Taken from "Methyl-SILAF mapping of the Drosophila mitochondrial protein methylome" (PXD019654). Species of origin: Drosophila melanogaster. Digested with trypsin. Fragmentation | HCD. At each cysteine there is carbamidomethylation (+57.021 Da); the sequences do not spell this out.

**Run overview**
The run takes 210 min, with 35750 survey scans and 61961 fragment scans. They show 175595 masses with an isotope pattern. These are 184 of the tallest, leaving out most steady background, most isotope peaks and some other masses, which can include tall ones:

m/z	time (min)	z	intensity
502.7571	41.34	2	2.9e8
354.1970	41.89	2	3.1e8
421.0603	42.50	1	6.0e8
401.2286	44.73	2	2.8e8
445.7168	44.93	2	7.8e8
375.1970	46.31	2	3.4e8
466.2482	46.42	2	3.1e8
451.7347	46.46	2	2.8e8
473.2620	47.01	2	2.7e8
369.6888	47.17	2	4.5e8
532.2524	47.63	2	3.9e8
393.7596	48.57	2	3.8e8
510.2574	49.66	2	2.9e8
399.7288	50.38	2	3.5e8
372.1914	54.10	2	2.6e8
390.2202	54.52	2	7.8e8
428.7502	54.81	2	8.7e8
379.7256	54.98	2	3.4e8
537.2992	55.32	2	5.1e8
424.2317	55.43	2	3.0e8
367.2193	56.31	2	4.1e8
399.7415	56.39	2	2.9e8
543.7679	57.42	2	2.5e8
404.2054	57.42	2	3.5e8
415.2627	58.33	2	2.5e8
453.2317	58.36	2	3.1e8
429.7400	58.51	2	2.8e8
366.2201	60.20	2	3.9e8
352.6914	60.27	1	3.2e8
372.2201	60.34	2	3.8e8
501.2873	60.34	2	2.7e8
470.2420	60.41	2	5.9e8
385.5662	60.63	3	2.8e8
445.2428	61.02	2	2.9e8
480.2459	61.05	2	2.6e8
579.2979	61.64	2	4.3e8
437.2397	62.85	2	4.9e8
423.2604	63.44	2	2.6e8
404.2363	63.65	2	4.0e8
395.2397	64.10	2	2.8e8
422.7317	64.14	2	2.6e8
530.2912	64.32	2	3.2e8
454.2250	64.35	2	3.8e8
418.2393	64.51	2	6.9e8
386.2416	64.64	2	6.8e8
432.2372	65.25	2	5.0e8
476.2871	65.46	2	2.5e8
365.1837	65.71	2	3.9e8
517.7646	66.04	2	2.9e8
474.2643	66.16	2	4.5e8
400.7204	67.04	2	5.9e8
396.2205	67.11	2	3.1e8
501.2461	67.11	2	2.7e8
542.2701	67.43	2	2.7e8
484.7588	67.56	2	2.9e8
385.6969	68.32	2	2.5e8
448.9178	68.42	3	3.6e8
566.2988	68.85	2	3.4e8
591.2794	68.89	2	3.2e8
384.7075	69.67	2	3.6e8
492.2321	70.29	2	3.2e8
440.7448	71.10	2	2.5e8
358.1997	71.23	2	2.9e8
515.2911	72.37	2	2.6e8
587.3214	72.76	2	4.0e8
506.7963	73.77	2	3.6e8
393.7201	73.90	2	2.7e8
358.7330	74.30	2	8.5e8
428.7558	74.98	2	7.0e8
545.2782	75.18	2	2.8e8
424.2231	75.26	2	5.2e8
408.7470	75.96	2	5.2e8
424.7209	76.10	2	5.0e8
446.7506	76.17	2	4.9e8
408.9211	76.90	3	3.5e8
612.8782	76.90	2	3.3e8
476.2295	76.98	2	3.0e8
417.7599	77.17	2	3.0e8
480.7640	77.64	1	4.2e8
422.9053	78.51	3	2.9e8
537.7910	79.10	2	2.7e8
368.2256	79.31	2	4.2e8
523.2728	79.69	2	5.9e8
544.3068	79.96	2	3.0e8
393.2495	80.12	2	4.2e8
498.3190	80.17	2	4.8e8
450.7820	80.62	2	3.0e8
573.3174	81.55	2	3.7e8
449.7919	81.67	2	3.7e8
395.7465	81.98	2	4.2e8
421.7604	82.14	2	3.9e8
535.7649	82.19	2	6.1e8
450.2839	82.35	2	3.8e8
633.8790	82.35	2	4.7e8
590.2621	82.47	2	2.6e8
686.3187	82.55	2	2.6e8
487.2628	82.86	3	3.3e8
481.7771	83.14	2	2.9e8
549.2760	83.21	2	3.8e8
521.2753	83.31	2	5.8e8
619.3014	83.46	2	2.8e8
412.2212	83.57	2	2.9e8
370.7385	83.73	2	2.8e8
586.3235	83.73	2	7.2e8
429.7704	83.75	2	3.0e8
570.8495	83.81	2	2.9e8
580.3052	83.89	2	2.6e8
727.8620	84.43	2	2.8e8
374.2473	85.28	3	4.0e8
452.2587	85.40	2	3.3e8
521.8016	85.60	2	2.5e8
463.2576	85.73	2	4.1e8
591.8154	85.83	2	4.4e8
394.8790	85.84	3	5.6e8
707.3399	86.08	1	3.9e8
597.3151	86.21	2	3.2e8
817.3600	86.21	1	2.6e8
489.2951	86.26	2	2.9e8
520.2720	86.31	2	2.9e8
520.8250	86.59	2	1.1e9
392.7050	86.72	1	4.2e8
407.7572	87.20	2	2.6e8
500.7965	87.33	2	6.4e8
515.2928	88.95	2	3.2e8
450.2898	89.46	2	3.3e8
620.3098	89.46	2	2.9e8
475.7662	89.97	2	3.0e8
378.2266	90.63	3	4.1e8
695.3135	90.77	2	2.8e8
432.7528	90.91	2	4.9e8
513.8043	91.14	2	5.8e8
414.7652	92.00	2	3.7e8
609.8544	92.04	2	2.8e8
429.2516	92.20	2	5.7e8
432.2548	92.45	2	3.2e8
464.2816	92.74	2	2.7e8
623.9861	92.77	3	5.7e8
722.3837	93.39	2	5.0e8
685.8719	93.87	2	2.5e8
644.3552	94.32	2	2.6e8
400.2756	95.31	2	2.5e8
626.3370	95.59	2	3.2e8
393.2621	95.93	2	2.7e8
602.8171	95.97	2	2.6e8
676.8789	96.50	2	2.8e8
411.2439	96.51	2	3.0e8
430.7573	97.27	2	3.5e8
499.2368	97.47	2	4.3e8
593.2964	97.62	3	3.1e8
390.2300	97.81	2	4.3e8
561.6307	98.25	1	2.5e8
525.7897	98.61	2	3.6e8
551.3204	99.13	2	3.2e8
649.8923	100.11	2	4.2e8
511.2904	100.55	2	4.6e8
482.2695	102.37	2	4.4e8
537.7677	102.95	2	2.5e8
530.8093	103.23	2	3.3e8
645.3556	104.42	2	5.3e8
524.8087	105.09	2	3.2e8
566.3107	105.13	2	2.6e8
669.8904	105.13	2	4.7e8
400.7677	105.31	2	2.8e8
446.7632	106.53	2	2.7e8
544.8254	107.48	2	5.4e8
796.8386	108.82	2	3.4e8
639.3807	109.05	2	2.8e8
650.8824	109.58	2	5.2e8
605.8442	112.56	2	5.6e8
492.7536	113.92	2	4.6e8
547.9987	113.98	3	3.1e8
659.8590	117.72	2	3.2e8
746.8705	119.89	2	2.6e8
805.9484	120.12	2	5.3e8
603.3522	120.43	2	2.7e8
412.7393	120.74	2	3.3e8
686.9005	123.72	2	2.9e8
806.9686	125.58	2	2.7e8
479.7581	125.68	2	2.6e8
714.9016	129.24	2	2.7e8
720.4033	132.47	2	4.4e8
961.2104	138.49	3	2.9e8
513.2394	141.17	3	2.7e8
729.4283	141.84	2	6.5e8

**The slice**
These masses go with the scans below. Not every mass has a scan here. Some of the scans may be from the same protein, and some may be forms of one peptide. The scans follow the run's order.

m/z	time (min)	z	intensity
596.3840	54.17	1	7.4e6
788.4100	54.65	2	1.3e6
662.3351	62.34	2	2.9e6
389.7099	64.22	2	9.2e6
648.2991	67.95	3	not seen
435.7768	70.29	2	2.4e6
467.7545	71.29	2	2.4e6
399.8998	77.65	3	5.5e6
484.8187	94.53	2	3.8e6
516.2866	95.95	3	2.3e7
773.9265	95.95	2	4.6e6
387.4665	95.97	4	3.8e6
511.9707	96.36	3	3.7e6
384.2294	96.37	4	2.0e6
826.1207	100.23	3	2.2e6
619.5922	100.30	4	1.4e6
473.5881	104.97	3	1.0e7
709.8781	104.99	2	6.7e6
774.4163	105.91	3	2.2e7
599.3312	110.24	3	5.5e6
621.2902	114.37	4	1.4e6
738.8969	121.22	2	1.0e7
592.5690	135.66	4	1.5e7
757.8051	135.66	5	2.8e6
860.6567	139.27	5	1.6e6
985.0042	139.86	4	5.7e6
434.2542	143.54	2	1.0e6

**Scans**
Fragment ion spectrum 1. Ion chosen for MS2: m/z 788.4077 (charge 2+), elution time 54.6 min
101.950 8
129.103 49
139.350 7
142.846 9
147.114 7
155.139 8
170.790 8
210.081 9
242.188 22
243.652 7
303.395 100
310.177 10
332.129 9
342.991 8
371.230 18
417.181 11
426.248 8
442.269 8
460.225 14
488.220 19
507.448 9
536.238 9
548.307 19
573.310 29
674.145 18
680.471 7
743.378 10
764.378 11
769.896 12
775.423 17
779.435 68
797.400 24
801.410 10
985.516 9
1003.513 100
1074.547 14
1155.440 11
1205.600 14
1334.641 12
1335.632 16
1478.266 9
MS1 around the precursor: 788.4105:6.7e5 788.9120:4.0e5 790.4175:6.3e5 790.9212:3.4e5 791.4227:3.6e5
Best match: LKEMAPAATDTQTAK, probability 99%
Marked peaks:
y1 +K: 147.114
y5: 548.307
y7 +TD: 764.378
y10 +PAA: 1003.513
y11 +A: 1074.547
y12 +M: 1205.600
y13 +E: 1334.641
b2 +LK: 242.188
b3 +E: 371.230
b5 +MA: 573.310
y1-H2O: 129.103
EMA internal: 332.129
KEMA internal: 460.225

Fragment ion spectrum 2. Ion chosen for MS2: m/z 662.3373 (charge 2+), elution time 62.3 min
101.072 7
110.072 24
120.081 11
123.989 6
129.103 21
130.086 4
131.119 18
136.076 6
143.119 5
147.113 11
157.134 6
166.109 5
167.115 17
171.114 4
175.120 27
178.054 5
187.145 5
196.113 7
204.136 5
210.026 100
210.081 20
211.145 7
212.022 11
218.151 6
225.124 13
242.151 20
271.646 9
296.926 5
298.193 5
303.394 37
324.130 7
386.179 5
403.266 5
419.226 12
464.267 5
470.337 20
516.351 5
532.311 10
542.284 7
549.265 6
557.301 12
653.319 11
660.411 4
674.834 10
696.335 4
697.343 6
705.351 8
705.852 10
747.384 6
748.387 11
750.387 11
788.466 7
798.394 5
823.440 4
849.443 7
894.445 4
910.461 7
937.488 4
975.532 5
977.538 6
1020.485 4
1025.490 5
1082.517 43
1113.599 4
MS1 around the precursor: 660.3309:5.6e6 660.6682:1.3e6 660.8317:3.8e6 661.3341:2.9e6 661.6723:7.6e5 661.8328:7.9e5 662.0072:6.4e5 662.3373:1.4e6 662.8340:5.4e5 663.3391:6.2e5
Best match: LQGDSYQINGTK, probability 90%
Marked peaks:
y1 +K: 147.113
y4 +NGT: 419.226
y5 +I: 532.311
y7 +YQ: 823.440
y8 +S: 910.461
y9 +D: 1025.490
y10 +G: 1082.517
b2 +LQ: 242.151
y1-H2O: 129.103
y1-NH3: 130.086
b2-NH3: 225.124
parent-H2O²⁺: 653.319
immonium Q: 101.072
immonium Y: 136.076

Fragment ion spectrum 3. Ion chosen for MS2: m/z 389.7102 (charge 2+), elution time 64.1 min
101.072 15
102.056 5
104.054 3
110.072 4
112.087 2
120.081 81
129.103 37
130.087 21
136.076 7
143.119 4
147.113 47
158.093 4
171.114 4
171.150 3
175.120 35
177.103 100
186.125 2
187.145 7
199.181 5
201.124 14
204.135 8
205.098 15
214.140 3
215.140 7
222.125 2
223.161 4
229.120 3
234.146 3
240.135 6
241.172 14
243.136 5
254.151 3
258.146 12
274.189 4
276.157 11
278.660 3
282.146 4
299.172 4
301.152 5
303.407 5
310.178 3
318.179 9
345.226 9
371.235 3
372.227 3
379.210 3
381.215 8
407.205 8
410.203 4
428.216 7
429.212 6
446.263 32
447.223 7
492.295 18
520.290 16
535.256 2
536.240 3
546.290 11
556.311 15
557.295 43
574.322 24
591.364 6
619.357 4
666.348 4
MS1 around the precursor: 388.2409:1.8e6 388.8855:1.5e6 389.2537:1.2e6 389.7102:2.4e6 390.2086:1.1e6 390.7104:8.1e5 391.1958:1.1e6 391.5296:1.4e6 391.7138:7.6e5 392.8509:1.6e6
Best match: GFQGLEK, probability 45%; none of these, probability 55%
Marked peaks:
y1 +K: 147.113
y2 +E: 276.157
y4 +GL: 446.263
y5 +Q: 574.322
b2 +GF: 205.098
y1-H2O: 129.103
y1-NH3: 130.087
y2-H2O: 258.146
y5-H2O: 556.311
y5-NH3: 557.295
y5-H2O²⁺: 278.660
a2: 177.103
GL-CO internal: 143.119
GL internal: 171.114
LE-CO internal: 215.140
LE internal: 243.136
QGL internal: 299.172
QGLE internal: 428.216
immonium Q: 101.072
immonium E: 102.056
immonium F: 120.081
Another precursor seems to contribute: RYSLVVENGK [z=3] - y2 204.135, y3 318.179, b3 407.205, y4 447.223, b4 520.290, y5 546.290, b5 619.357

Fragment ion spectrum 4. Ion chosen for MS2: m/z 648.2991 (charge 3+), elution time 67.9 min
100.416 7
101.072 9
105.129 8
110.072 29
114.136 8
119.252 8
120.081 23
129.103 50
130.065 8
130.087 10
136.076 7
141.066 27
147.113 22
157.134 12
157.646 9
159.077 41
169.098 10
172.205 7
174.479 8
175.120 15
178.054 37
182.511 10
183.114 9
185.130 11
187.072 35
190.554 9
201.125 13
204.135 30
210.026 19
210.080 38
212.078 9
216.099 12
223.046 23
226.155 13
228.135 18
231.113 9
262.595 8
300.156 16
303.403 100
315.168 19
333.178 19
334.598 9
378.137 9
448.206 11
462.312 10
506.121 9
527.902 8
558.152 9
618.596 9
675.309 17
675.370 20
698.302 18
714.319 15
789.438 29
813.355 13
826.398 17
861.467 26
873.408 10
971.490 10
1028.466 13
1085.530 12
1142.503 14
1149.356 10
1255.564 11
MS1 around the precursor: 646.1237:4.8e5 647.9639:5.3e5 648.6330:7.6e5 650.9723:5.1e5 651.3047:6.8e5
Best match: GEINTGDLNSDKSYDEGK with an M+1 precursor, probability 98%
Marked peaks:
y1 +K: 147.113
y2 +G: 204.135
y3 +E: 333.178
y4 +D: 448.206
y6 +SY: 698.302
y7 +K: 826.398
y9 +SD: 1028.466
y10 +N: 1142.503
y13²⁺ +GDL: 714.319
b2 +GE: 187.072
b3 +I: 300.156
y1-H2O: 129.103
y1-NH3: 130.087
y3-H2O: 315.168
y15-NH3²⁺: 813.355
a2: 159.077
immonium Y: 136.076

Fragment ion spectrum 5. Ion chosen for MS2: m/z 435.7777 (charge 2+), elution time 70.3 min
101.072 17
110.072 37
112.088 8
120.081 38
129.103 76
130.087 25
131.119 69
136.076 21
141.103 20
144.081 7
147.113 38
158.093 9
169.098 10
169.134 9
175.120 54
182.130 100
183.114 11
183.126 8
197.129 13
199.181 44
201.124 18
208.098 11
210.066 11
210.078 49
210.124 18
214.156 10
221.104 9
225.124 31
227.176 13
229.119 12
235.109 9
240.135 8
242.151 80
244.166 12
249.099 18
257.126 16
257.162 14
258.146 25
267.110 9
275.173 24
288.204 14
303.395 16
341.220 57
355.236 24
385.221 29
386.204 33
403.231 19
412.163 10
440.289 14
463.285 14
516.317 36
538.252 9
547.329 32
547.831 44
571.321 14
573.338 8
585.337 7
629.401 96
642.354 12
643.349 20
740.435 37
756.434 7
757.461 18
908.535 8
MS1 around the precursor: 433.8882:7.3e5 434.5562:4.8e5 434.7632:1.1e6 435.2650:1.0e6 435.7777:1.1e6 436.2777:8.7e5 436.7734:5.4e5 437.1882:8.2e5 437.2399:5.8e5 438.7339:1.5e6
Best match: LQLIQQK, probability 99%
Marked peaks:
y1 +K: 147.113
y2 +Q: 275.173
y3 +Q: 403.231
y4 +I: 516.317
y5 +L: 629.401
y6 +Q: 757.461
b2 +LQ: 242.151
b3 +L: 355.236
y1-H2O: 129.103
y1-NH3: 130.087
y2-H2O: 257.162
y2-NH3: 258.146
y3-H2O: 385.221
y3-NH3: 386.204
y6-NH3: 740.435
b2-NH3: 225.124
a2: 214.156
immonium Q: 101.072

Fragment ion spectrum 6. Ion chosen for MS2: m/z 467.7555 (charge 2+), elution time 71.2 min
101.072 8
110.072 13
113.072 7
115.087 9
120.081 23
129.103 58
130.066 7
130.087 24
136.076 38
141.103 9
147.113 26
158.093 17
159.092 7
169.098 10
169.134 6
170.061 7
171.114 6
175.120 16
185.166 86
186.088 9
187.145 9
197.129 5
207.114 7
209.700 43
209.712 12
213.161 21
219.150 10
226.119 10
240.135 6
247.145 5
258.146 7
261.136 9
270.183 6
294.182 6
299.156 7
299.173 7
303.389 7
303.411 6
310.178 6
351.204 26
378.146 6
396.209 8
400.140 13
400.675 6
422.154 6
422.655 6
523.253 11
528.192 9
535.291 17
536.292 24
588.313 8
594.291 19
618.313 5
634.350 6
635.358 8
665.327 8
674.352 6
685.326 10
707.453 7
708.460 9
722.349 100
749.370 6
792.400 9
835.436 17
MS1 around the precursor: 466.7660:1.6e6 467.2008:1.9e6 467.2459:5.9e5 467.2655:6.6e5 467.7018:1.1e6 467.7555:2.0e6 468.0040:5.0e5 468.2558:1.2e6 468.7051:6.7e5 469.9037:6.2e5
Best match: VLGAAGDGFK, probability 99%
Marked peaks:
y1 +K: 147.113
y2 +F: 294.182
y3 +G: 351.204
y5 +GD: 523.253
y6 +A: 594.291
y7 +A: 665.327
y8 +G: 722.349
y9 +L: 835.436
b2 +VL: 213.161
b3 +G: 270.183
y1-H2O: 129.103
y1-NH3: 130.087
a2: 185.166
LG internal: 171.114
immonium F: 120.081

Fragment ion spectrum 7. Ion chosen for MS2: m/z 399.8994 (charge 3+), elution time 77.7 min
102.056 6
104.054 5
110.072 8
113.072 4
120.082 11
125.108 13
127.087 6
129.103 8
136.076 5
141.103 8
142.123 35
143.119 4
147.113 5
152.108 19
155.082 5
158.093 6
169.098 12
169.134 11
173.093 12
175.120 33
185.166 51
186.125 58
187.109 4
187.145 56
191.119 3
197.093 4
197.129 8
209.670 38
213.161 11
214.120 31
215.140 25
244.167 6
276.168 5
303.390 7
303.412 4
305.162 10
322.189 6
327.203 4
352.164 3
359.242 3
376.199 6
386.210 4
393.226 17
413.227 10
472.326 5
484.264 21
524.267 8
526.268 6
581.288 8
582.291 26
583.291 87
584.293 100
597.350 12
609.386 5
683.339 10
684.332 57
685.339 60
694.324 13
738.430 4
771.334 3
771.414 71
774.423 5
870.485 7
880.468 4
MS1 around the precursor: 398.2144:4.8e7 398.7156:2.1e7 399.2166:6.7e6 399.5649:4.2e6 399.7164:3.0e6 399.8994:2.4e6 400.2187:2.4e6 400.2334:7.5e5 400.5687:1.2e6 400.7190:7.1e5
Best match: IVNVSSLAHTR with an M+1 precursor, probability 99%
Marked peaks:
y1 +R: 175.120
y2 +T: 276.168
y3 +H: 413.227
y4 +A: 484.264
y5 +L: 597.350
y7 +SS: 771.414
y7²⁺: 386.210
y8 +V: 870.485
b2 +IV: 213.161
b3 +N: 327.203
y1-NH3: 158.093
a2: 185.166
LAH internal: 322.189
immonium H: 110.072

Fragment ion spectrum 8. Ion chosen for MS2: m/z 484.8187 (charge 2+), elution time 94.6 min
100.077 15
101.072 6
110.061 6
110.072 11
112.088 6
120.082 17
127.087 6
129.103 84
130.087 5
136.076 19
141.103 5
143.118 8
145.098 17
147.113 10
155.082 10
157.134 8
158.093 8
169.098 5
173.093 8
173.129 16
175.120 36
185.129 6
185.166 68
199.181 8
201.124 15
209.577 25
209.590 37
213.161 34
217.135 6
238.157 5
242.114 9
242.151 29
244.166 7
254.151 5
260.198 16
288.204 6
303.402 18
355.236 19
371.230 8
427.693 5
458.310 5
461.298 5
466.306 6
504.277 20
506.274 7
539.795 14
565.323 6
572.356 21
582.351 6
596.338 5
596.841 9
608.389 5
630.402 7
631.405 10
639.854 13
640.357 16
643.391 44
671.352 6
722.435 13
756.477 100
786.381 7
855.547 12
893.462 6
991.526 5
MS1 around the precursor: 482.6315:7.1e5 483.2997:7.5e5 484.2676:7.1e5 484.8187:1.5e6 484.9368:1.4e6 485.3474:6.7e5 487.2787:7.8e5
Best match: IVIANAVLR, probability 99%
Marked peaks:
y1 +R: 175.120
y2 +L: 288.204
y4 +AV: 458.310
y5 +N: 572.356
y6 +A: 643.391
y7 +I: 756.477
y8 +V: 855.547
b2 +IV: 213.161
y1-NH3: 158.093
a2: 185.166
immonium R-NH3: 112.088

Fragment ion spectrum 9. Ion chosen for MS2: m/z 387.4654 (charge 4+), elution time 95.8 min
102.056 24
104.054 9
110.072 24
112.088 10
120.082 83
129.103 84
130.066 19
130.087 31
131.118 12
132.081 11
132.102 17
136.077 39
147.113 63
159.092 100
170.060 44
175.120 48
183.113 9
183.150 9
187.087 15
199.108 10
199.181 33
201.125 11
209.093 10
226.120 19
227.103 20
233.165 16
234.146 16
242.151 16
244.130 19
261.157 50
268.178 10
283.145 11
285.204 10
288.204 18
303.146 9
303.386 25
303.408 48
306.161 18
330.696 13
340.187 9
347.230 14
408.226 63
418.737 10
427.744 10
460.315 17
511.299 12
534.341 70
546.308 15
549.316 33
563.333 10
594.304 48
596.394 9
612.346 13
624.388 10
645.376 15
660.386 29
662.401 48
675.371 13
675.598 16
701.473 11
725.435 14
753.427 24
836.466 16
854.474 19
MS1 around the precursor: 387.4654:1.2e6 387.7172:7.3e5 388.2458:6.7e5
Best match: KRPELETVWFNK, probability 99%
Marked peaks:
y1 +K: 147.113
y2 +N: 261.157
y3 +F: 408.226
y4 +W: 594.304
b2 +KR: 285.204
b4 +PE: 511.299
b5 +L: 624.388
b6 +E: 753.427
b7 +T: 854.474
b7²⁺: 427.744
y1-H2O: 129.103
y1-NH3: 130.087
y2-NH3: 244.130
b2-NH3: 268.178
b7-H2O: 836.466
b7-H2O²⁺: 418.737
a5: 596.394
a6: 725.435
PEL internal: 340.187
immonium E: 102.056
immonium R-NH3: 112.088
immonium F: 120.082
immonium W: 159.092

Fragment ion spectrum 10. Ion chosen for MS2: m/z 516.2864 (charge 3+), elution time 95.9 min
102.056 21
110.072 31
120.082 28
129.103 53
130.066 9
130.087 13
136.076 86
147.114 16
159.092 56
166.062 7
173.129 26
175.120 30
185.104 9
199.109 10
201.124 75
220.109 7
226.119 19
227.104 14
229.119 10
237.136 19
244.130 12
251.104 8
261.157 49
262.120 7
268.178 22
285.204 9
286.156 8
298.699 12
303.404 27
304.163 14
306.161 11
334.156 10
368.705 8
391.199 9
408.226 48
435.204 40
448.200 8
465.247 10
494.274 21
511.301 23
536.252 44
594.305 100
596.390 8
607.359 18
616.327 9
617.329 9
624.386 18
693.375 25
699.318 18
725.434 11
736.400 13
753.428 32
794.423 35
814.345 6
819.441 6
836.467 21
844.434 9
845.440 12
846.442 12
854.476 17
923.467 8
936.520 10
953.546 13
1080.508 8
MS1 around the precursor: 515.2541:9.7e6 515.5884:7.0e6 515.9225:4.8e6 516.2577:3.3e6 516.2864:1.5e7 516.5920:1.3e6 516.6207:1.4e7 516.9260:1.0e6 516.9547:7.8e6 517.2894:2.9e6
Same neutral mass as scan 9, at another charge and at about the same time. Recurring here: that scan's b4, b5, b6, b7, y1, y2, y3 and y4.
Best match: KRPELETVWFNK, probability 99%
Marked peaks:
y1 +K: 147.114
y2 +N: 261.157
y3 +F: 408.226
y4 +W: 594.305
y5 +V: 693.375
y6 +T: 794.423
y7 +E: 923.467
b2 +KR: 285.204
b4 +PE: 511.301
b5 +L: 624.386
b6 +E: 753.428
b7 +T: 854.476
b8 +V: 953.546
y1-H2O: 129.103
y1-NH3: 130.087
y2-NH3: 244.130
y3-NH3: 391.199
b2-NH3: 268.178
b4-NH3: 494.274
b5-NH3: 607.359
b6-NH3: 736.400
b6-NH3²⁺: 368.705
b7-H2O: 836.467
b8-NH3: 936.520
a5: 596.390
a6: 725.434
TV-CO internal: 173.129
PE-CO internal: 199.109
TV internal: 201.124
PE internal: 227.104
FN internal: 262.120
VW internal: 286.156
WF-CO internal: 306.161
WF internal: 334.156
WFN internal: 448.200
immonium E: 102.056
immonium F: 120.082
immonium W: 159.092

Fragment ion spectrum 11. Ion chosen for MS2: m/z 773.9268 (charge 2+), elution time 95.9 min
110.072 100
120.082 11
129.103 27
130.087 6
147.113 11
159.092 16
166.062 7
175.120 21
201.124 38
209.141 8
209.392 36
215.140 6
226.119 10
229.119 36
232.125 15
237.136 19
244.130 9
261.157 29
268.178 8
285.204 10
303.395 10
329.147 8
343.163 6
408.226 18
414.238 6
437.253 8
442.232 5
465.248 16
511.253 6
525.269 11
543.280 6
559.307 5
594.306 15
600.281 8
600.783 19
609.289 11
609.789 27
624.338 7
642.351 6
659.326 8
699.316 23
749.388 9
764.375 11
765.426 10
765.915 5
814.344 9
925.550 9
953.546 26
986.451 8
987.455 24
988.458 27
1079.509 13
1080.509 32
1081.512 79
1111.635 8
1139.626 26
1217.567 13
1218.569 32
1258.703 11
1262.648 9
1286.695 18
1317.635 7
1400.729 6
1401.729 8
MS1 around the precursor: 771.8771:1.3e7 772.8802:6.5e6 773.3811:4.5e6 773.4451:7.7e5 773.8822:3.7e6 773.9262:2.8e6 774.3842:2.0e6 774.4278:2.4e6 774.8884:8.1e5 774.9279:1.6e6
The same neutral mass as scan 10, at another charge and at about the same time. The peaks in common include that scan's b2, b8, y1, y2, y3 and y4.
Best match: KRPELETVWFNK, probability 90%
Marked peaks:
y1 +K: 147.113
y2 +N: 261.157
y3 +F: 408.226
y4 +W: 594.306
y10: 1262.648
b2 +KR: 285.204
b8: 953.546
b9 +W: 1139.626
b10 +F: 1286.695
b11 +N: 1400.729
y1-H2O: 129.103
y1-NH3: 130.087
y2-NH3: 244.130
y11-NH3: 1401.729
b2-NH3: 268.178
a8: 925.550
a9: 1111.635
a10: 1258.703
immonium F: 120.082
immonium W: 159.092

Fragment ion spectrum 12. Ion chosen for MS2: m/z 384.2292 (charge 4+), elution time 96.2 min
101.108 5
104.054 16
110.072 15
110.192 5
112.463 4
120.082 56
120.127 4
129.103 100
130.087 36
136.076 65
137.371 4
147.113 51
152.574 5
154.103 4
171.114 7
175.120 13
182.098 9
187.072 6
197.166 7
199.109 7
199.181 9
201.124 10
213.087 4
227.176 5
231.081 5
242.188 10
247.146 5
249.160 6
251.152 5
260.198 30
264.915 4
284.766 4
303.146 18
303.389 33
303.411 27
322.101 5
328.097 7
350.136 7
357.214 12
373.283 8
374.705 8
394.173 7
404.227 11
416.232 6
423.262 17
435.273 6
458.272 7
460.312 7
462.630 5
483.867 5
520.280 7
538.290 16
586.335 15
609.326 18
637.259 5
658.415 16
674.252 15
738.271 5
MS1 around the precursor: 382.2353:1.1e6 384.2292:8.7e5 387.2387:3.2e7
Best match: KIDYDIKPTSLLK, probability 99%
Marked peaks:
y1 +K: 147.113
y2 +L: 260.198
y3 +L: 373.283
y4 +S: 460.312
y6 +PT: 658.415
b2 +KI: 242.188
b3 +D: 357.214
b4 +Y: 520.280
y1-H2O: 129.103
y1-NH3: 130.087
a1: 101.108
immonium Y: 136.076

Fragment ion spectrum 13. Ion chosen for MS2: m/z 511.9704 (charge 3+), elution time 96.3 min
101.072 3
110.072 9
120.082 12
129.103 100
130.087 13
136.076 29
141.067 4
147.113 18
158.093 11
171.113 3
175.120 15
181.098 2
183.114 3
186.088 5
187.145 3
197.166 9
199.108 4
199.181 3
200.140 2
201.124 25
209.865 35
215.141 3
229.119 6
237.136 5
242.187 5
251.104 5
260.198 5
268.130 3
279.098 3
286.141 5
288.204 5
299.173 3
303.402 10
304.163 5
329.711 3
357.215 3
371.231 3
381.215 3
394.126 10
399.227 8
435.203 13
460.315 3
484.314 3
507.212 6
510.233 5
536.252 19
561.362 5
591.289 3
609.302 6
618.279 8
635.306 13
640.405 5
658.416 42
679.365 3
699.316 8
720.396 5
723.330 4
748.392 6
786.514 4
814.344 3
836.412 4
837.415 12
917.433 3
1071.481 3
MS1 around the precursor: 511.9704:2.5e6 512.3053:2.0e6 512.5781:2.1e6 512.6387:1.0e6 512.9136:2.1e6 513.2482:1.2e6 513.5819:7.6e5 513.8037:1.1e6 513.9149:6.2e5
The same neutral mass as scan 12, in a different charge state and at about the same time. The peaks in common include that scan's b2, b3, y1, y2, y4 and y6.
Best match: KIDYDIKPTSLLK, probability 99%
Marked peaks:
y1 +K: 147.113
y2 +L: 260.198
y3²⁺ +L: 187.145
y4 +S: 460.315
y5 +T: 561.362
y6 +P: 658.416
y6²⁺: 329.711
y7 +K: 786.514
b2 +KI: 242.187
b3 +D: 357.215
b5 +YD: 635.306
b6 +I: 748.392
y1-H2O: 129.103
y1-NH3: 130.087
y6-H2O: 640.405
b5-NH3: 618.279
a6: 720.396
PTS-H2O internal: 268.130
PTS internal: 286.141
DYD internal: 394.126
PTSL internal: 399.227
IDYD internal: 507.212
immonium Y: 136.076
Another precursor seems to contribute: DIVHSGLDYTMER [z=3] - y1 175.120, b2 229.119, y2 304.163, y3 435.203, y4 536.252, b6 609.302, y5 699.316, y6 814.344, b8 837.415, y9 1071.481

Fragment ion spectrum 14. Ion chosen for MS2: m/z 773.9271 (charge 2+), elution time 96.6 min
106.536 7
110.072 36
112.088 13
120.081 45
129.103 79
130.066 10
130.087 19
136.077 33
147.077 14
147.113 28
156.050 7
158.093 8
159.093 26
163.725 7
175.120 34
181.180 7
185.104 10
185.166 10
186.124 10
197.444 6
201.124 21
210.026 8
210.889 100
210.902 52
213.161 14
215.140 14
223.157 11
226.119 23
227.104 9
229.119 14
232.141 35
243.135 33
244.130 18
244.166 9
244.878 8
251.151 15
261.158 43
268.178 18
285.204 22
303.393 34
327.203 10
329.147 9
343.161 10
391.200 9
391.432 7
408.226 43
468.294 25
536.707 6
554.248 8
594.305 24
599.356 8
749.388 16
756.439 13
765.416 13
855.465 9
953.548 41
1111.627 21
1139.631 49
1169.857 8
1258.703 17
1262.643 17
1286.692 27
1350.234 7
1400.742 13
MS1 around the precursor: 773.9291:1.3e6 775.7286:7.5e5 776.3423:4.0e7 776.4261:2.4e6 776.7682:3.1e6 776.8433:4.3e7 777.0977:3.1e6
Same precursor as scan 11. Shared peaks include that scan's b9, b10, b11, y1, y2, y3, y4 and y10.
Best match: KRPELETVWFNK, probability 90%
Marked peaks:
y1 +K: 147.113
y2 +N: 261.158
y3 +F: 408.226
y4 +W: 594.305
y10: 1262.643
b2 +KR: 285.204
b8: 953.548
b9 +W: 1139.631
b10 +F: 1286.692
b11 +N: 1400.742
y1-H2O: 129.103
y1-NH3: 130.087
y2-NH3: 244.130
y3-NH3: 391.200
b2-NH3: 268.178
a9: 1111.627
a10: 1258.703
parent-NH3²⁺: 765.416
immonium R-NH3: 112.088
immonium F: 120.081
immonium W: 159.093

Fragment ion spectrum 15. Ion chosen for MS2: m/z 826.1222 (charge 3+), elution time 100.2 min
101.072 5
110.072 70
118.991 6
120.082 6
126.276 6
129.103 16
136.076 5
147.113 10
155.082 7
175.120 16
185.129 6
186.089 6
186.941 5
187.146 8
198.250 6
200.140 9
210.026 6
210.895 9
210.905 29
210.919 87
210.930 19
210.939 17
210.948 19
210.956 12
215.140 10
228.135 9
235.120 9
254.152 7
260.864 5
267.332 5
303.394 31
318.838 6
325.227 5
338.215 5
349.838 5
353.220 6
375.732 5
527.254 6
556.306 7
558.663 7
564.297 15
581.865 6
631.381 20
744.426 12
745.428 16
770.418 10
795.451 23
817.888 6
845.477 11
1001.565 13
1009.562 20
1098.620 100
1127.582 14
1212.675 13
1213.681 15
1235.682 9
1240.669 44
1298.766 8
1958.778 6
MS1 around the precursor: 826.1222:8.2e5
Best match: RLEGTNVTANALHPGVVDTEIIR with an M+1 precursor, probability 90%
Marked peaks:
y1 +R: 175.120
y5: 631.381
y7 +VD: 845.477
y9 +GV: 1001.565
y10 +P: 1098.620
y11 +H: 1235.682
b7: 770.418
b11: 1127.582
b11²⁺: 564.297
b12 +L: 1240.669
a12: 1212.675
PGV internal: 254.152
PGVV internal: 353.220
immonium H: 110.072
a12 iso1: 1213.681

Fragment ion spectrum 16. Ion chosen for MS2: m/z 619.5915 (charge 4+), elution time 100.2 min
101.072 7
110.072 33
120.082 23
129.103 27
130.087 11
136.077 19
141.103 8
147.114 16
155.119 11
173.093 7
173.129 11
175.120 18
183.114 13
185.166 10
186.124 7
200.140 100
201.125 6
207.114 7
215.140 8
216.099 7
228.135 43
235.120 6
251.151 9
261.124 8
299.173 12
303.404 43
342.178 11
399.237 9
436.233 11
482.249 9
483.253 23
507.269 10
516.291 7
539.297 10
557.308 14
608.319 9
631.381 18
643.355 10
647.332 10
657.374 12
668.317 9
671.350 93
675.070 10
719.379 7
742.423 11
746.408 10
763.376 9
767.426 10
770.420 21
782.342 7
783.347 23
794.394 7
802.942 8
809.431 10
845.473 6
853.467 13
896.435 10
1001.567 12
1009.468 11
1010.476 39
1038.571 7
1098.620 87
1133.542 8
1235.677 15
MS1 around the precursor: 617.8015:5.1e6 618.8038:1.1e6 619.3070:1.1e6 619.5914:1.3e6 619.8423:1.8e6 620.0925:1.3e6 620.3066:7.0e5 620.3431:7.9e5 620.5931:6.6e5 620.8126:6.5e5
Best match: RLEGTNVTANALHPGVVDTEIIR, probability 99%
Marked peaks:
y1 +R: 175.120
y5: 631.381
y6 +D: 746.408
y7 +V: 845.473
y9 +GV: 1001.567
y10 +P: 1098.620
y11 +H: 1235.677
y14²⁺ +NAL: 767.426
y15²⁺ +A: 802.942
y16²⁺ +T: 853.467
b3 +RLE: 399.237
b5 +GT: 557.308
b6 +N: 671.350
b7 +V: 770.420
b8²⁺ +T: 436.233
b5-H2O: 539.297
a6: 643.355
a7: 742.423
NAL internal: 299.173
immonium H: 110.072

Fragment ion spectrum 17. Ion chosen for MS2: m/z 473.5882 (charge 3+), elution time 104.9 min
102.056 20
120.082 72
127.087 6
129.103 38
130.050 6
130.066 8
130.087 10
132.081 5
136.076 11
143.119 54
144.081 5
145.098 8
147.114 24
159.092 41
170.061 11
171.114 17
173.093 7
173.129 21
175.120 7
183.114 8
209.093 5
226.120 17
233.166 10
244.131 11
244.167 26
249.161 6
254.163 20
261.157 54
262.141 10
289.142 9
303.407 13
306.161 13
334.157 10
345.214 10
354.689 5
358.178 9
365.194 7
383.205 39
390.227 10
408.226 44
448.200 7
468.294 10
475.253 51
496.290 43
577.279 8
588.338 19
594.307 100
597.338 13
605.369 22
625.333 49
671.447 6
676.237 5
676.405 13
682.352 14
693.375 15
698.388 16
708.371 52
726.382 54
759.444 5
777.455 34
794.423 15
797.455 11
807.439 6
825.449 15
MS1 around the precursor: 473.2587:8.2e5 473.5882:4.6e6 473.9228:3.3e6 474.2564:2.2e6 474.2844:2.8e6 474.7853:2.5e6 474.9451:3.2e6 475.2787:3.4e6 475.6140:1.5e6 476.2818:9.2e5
Relative to scan 9, the neutral mass is about 128.09 Da lighter. The peaks in common include scan 9's y1, y2, y3 and y4. Shifted by that mass: that scan's b4 to 383.205 (b3 here), b5 to 496.290 (b4 here), b6 to 625.333 (b5 here), b7 to 726.382 (b6 here).
Best match: RPELETVWFNK, probability 99%
Marked peaks:
y1 +K: 147.114
y2 +N: 261.157
y3 +F: 408.226
y4 +W: 594.307
y5 +V: 693.375
y6 +T: 794.423
b2 +RP: 254.163
b3 +E: 383.205
b4 +L: 496.290
b5 +E: 625.333
b6 +T: 726.382
b7 +V: 825.449
y1-H2O: 129.103
y1-NH3: 130.087
y2-NH3: 244.131
y4-NH3: 577.279
y4-NH3²⁺: 289.142
b3-H2O: 365.194
b6-H2O: 708.371
b6-H2O²⁺: 354.689
b7-H2O: 807.439
a4: 468.294
a5: 597.338
a6: 698.388
a7: 797.455
WF-CO internal: 306.161
WF internal: 334.157
WFN internal: 448.200
immonium E: 102.056
immonium F: 120.082
immonium W: 159.092

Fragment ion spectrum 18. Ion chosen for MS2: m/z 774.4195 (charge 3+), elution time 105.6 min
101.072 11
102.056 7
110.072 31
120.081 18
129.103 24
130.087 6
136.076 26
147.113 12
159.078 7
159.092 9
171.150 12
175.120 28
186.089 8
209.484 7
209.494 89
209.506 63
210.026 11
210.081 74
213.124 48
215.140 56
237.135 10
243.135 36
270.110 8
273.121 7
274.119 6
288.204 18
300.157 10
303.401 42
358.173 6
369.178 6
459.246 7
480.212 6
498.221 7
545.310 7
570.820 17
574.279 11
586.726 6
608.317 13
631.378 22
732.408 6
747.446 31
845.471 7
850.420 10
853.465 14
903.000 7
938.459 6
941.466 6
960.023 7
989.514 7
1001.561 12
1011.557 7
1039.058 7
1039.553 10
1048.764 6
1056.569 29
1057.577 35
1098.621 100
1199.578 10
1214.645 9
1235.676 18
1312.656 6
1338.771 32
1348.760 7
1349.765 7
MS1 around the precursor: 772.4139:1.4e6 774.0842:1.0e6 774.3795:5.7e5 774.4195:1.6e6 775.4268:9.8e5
Best match: LEGTNVTANALHPGVVDTEIIR with an M+2 precursor, probability 98%
Marked peaks:
y1 +R: 175.120
y2 +I: 288.204
y5 +TEI: 631.378
y7 +VD: 845.471
y9 +GV: 1001.561
y10 +P: 1098.621
y11 +H: 1235.676
y12 +L: 1348.760
y16²⁺: 853.465
y17²⁺ +V: 903.000
y18²⁺ +N: 960.023
y20²⁺ +GT: 1039.058
b2 +LE: 243.135
b3 +G: 300.157
b5-NH3: 498.221
a2: 215.140
GTN internal: 273.121
TANA internal: 358.173
immonium E: 102.056
immonium H: 110.072
y20²⁺ iso1: 1039.553
y12 iso1: 1349.765

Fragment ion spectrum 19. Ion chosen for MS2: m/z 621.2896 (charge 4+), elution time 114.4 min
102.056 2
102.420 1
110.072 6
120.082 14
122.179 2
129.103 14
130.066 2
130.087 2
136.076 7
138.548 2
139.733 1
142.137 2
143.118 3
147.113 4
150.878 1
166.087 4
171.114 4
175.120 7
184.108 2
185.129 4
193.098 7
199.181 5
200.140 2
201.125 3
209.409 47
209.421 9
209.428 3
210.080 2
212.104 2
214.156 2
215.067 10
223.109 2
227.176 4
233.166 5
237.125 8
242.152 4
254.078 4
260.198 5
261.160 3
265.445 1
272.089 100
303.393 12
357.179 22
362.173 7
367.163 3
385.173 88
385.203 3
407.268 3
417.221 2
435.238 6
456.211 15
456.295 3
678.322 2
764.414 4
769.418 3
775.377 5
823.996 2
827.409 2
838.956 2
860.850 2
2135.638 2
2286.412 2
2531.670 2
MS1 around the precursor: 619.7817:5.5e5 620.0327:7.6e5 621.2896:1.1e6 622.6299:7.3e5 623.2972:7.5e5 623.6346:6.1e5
Best match: unidentified

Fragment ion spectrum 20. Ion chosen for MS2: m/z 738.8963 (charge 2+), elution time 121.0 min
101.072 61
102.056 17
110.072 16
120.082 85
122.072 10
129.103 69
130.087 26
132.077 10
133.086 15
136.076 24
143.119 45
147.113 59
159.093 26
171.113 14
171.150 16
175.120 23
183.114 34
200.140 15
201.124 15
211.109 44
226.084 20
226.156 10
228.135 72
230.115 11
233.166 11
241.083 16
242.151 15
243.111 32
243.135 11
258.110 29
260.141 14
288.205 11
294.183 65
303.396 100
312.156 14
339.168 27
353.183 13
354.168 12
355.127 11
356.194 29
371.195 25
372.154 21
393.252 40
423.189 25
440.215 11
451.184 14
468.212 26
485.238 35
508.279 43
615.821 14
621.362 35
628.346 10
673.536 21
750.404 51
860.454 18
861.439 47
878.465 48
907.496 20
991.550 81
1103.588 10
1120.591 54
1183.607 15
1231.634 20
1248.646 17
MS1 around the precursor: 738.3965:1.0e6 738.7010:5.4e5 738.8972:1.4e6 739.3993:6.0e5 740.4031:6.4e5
Best match: LNQELQELDVFK with an M+1 precursor, probability 99%
Marked peaks:
y1 +K: 147.113
y2 +F: 294.183
y3 +V: 393.252
y4 +D: 508.279
y5 +L: 621.362
y6 +E: 750.404
y7 +Q: 878.465
y8 +L: 991.550
y9 +E: 1120.591
y10 +Q: 1248.646
b2 +LN: 228.135
b3 +Q: 356.194
b4 +E: 485.238
y1-H2O: 129.103
y1-NH3: 130.087
y7-H2O: 860.454
y7-NH3: 861.439
y10-NH3: 1231.634
y10-H2O²⁺: 615.821
b2-NH3: 211.109
b3-NH3: 339.168
b4-NH3: 468.212
a2: 200.140
QE-CO internal: 230.115
LQ internal: 242.151
NQ internal: 243.111
EL internal: 243.135
QE internal: 258.110
QEL-H2O internal: 353.183
QEL internal: 371.195
NQE internal: 372.154
immonium Q: 101.072
immonium E: 102.056
immonium F: 120.082

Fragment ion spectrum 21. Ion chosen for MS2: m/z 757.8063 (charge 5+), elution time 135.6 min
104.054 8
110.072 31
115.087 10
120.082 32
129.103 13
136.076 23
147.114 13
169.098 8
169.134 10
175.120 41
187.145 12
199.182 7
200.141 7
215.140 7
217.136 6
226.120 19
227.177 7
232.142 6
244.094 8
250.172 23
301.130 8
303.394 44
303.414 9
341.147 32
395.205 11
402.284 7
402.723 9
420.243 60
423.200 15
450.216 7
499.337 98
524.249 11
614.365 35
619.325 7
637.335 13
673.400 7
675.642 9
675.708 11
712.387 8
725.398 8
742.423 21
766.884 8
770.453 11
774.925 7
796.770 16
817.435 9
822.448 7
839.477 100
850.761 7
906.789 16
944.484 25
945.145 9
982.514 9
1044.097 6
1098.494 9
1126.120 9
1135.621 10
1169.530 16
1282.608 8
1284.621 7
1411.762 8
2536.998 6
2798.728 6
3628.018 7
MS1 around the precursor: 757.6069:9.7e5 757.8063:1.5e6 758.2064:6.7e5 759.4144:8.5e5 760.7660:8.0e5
Best match: IDGHTLCDSVAIIHYLEETRPQPALLPQDPVKR with an M+3 precursor, probability 90%
Marked peaks:
y1 +R: 175.120
y3 +VK: 402.284
y4 +P: 499.337
y4²⁺: 250.172
y5 +D: 614.365
y6 +Q: 742.423
y7 +P: 839.477
y7²⁺: 420.243
y18²⁺: 1044.097
b4: 423.200
b5 +T: 524.249
b6 +L: 637.335
b10: 1098.494
b11 +A: 1169.530
b12 +I: 1282.608
b14²⁺ +IH: 766.884
y6-NH3: 725.398
y7-NH3: 822.448
b6-H2O: 619.325
a4: 395.205
PA internal: 169.098
TL-CO internal: 187.145
II-CO internal: 199.182
TL internal: 215.140
PQ internal: 226.120
II internal: 227.177
QD internal: 244.094
HY internal: 301.130
PQD internal: 341.147
immonium H: 110.072
immonium Y: 136.076

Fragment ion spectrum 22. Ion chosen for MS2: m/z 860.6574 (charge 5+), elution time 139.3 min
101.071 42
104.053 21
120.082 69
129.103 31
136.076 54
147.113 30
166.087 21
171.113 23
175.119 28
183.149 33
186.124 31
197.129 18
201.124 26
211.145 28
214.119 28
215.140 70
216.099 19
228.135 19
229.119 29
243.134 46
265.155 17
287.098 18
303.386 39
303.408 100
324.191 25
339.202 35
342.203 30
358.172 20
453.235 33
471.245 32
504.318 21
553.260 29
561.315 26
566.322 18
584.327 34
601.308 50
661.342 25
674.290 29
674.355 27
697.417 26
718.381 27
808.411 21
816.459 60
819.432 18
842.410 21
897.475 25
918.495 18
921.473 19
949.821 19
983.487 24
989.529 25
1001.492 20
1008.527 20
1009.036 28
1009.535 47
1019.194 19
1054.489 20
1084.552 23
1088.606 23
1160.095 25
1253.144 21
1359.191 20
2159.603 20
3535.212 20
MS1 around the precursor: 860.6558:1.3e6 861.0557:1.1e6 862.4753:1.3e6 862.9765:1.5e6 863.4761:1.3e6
Best match: EIVELICSGIQPLQNVSVLDHIGKDQSLQWAQHWISR with an M+2 precursor, probability 65%; EIVELICSGIQPLQNVSVLDHIGKDQSLQ(+0.98)WAQHWISR with an M+1 precursor, probability 15%; EIVELICSGIQPLQNVSVLDHIGKDQ(+0.98)SLQWAQHWISR with an M+1 precursor, probability 10%; none of these, probability 10%
The 1 Da shift has two readings: isotope or deamidation.
Marked peaks for the leading candidate:
y1 +R: 175.119
y4 +WIS: 561.315
y7 +AQH: 897.475
y23²⁺: 1359.191
y26³⁺ +PLQ: 1019.194
b2 +EI: 243.134
b3 +V: 342.203
b4 +E: 471.245
b5 +L: 584.327
b6 +I: 697.417
b9 +CSG: 1001.492
y6-H2O: 808.411
b3-H2O: 324.191
b4-H2O: 453.235
b5-H2O: 566.322
b9-H2O: 983.487
a2: 215.140
IQP internal: 339.202
immonium Q: 101.071

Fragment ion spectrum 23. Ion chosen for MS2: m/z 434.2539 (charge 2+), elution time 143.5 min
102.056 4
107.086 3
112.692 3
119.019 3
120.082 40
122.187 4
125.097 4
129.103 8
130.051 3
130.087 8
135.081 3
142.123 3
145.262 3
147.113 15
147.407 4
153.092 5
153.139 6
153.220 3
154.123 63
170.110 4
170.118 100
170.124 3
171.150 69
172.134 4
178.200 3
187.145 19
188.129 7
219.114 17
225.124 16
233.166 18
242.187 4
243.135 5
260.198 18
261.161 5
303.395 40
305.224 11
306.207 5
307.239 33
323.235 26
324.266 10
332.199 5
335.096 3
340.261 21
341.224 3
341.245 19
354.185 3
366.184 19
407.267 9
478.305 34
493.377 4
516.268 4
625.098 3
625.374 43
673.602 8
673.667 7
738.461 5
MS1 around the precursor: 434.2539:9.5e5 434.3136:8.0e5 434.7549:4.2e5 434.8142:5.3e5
Best match: (+42.01)-SLFAFLK, probability 99%
Marked peaks:
y1 +K: 147.113
y2 +L: 260.198
y3 +F: 407.267
y4 +A: 478.305
y5 +F: 625.374
y6 +L: 738.461
b1 +(+42.01)-S: 130.051
b2 +L: 243.135
y1-H2O: 129.103
y1-NH3: 130.087
y2-H2O: 242.187
b2-H2O: 225.124
a1: 102.056
LFA internal: 332.199
FAF internal: 366.184
immonium F: 120.082

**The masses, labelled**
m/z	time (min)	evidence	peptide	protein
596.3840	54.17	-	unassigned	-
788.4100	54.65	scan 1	LKEMAPAATDTQTAK	NADP-retinol dehydrogenase (Q7JUS1)
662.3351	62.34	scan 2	LQGDSYQINGTK	Short-chain specific acyl-CoA dehydrogenase, mitochondrial (Q9VGC2)
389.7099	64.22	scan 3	GFQGLEK (only a guess)	GstZ1, if the peptide is right
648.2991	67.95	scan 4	GEINTGDLNSDKSYDEGK with an M+1 precursor	NADP-retinol dehydrogenase (Q7JUS1)
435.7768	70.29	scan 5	LQLIQQK	Short-chain specific acyl-CoA dehydrogenase, mitochondrial (Q9VGC2)
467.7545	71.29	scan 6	VLGAAGDGFK	Short-chain specific acyl-CoA dehydrogenase, mitochondrial (Q9VGC2)
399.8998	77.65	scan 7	IVNVSSLAHTR with an M+1 precursor	NADP-retinol dehydrogenase (Q7JUS1)
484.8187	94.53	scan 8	IVIANAVLR	Short-chain specific acyl-CoA dehydrogenase, mitochondrial (Q9VGC2)
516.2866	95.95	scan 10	KRPELETVWFNK	Sfxn1-3
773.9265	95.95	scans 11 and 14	KRPELETVWFNK	Sfxn1-3
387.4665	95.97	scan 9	KRPELETVWFNK	Sfxn1-3
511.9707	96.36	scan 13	KIDYDIKPTSLLK	GstZ1
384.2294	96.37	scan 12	KIDYDIKPTSLLK	GstZ1
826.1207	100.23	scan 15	RLEGTNVTANALHPGVVDTEIIR with an M+1 precursor	NADP-retinol dehydrogenase (Q7JUS1)
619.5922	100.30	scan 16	RLEGTNVTANALHPGVVDTEIIR	NADP-retinol dehydrogenase (Q7JUS1)
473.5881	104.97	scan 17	RPELETVWFNK	Sfxn1-3
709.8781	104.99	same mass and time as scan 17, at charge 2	RPELETVWFNK	Sfxn1-3
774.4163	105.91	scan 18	LEGTNVTANALHPGVVDTEIIR with an M+2 precursor	NADP-retinol dehydrogenase (Q7JUS1)
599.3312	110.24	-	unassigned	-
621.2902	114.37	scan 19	unassigned	-
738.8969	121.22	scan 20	LNQELQELDVFK with an M+1 precursor	GstZ1
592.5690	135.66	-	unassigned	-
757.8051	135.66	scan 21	IDGHTLCDSVAIIHYLEETRPQPALLPQDPVKR with an M+3 precursor	GstZ1
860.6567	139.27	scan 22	EIVELICSGIQPLQNVSVLDHIGKDQSLQWAQHWISR with an M+2 precursor (uncertain)	GstZ1
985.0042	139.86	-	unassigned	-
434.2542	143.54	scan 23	(+42.01)-SLFAFLK	NADP-retinol dehydrogenase (Q7JUS1)

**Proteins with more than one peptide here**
- Scans 1, 4, 7, 15, 16, 18 and 23: 6 peptides of NADP-retinol dehydrogenase (CG30491;CG30495, Q7JUS1). These scans cover residues 2-8, 176-204, 223-245 and 299-313 of its 331 residues.
- Scans 2, 5, 6 and 8: 4 peptides of Short-chain specific acyl-CoA dehydrogenase, mitochondrial (Dmel\CG4860, Q9VGC2). These scans cover residues 174-185, 255-264, 309-315 and 402-410 of its 415 residues.
- Scans 9, 10, 11, 14 and 17: 2 peptides of Sideroflexin-1-3 (Sfxn1-3, Q9VN13). These scans cover residues 308-319 of its 321 residues.
- Scans 12, 13, 20, 21 and 22: 4 peptides of Probable maleylacetoacetate isomerase 1 (GstZ1, Q9VHD3). These scans cover residues 56-68, 93-125, 130-166 and 218-229 of its 246 residues. Scan 3 may belong here too.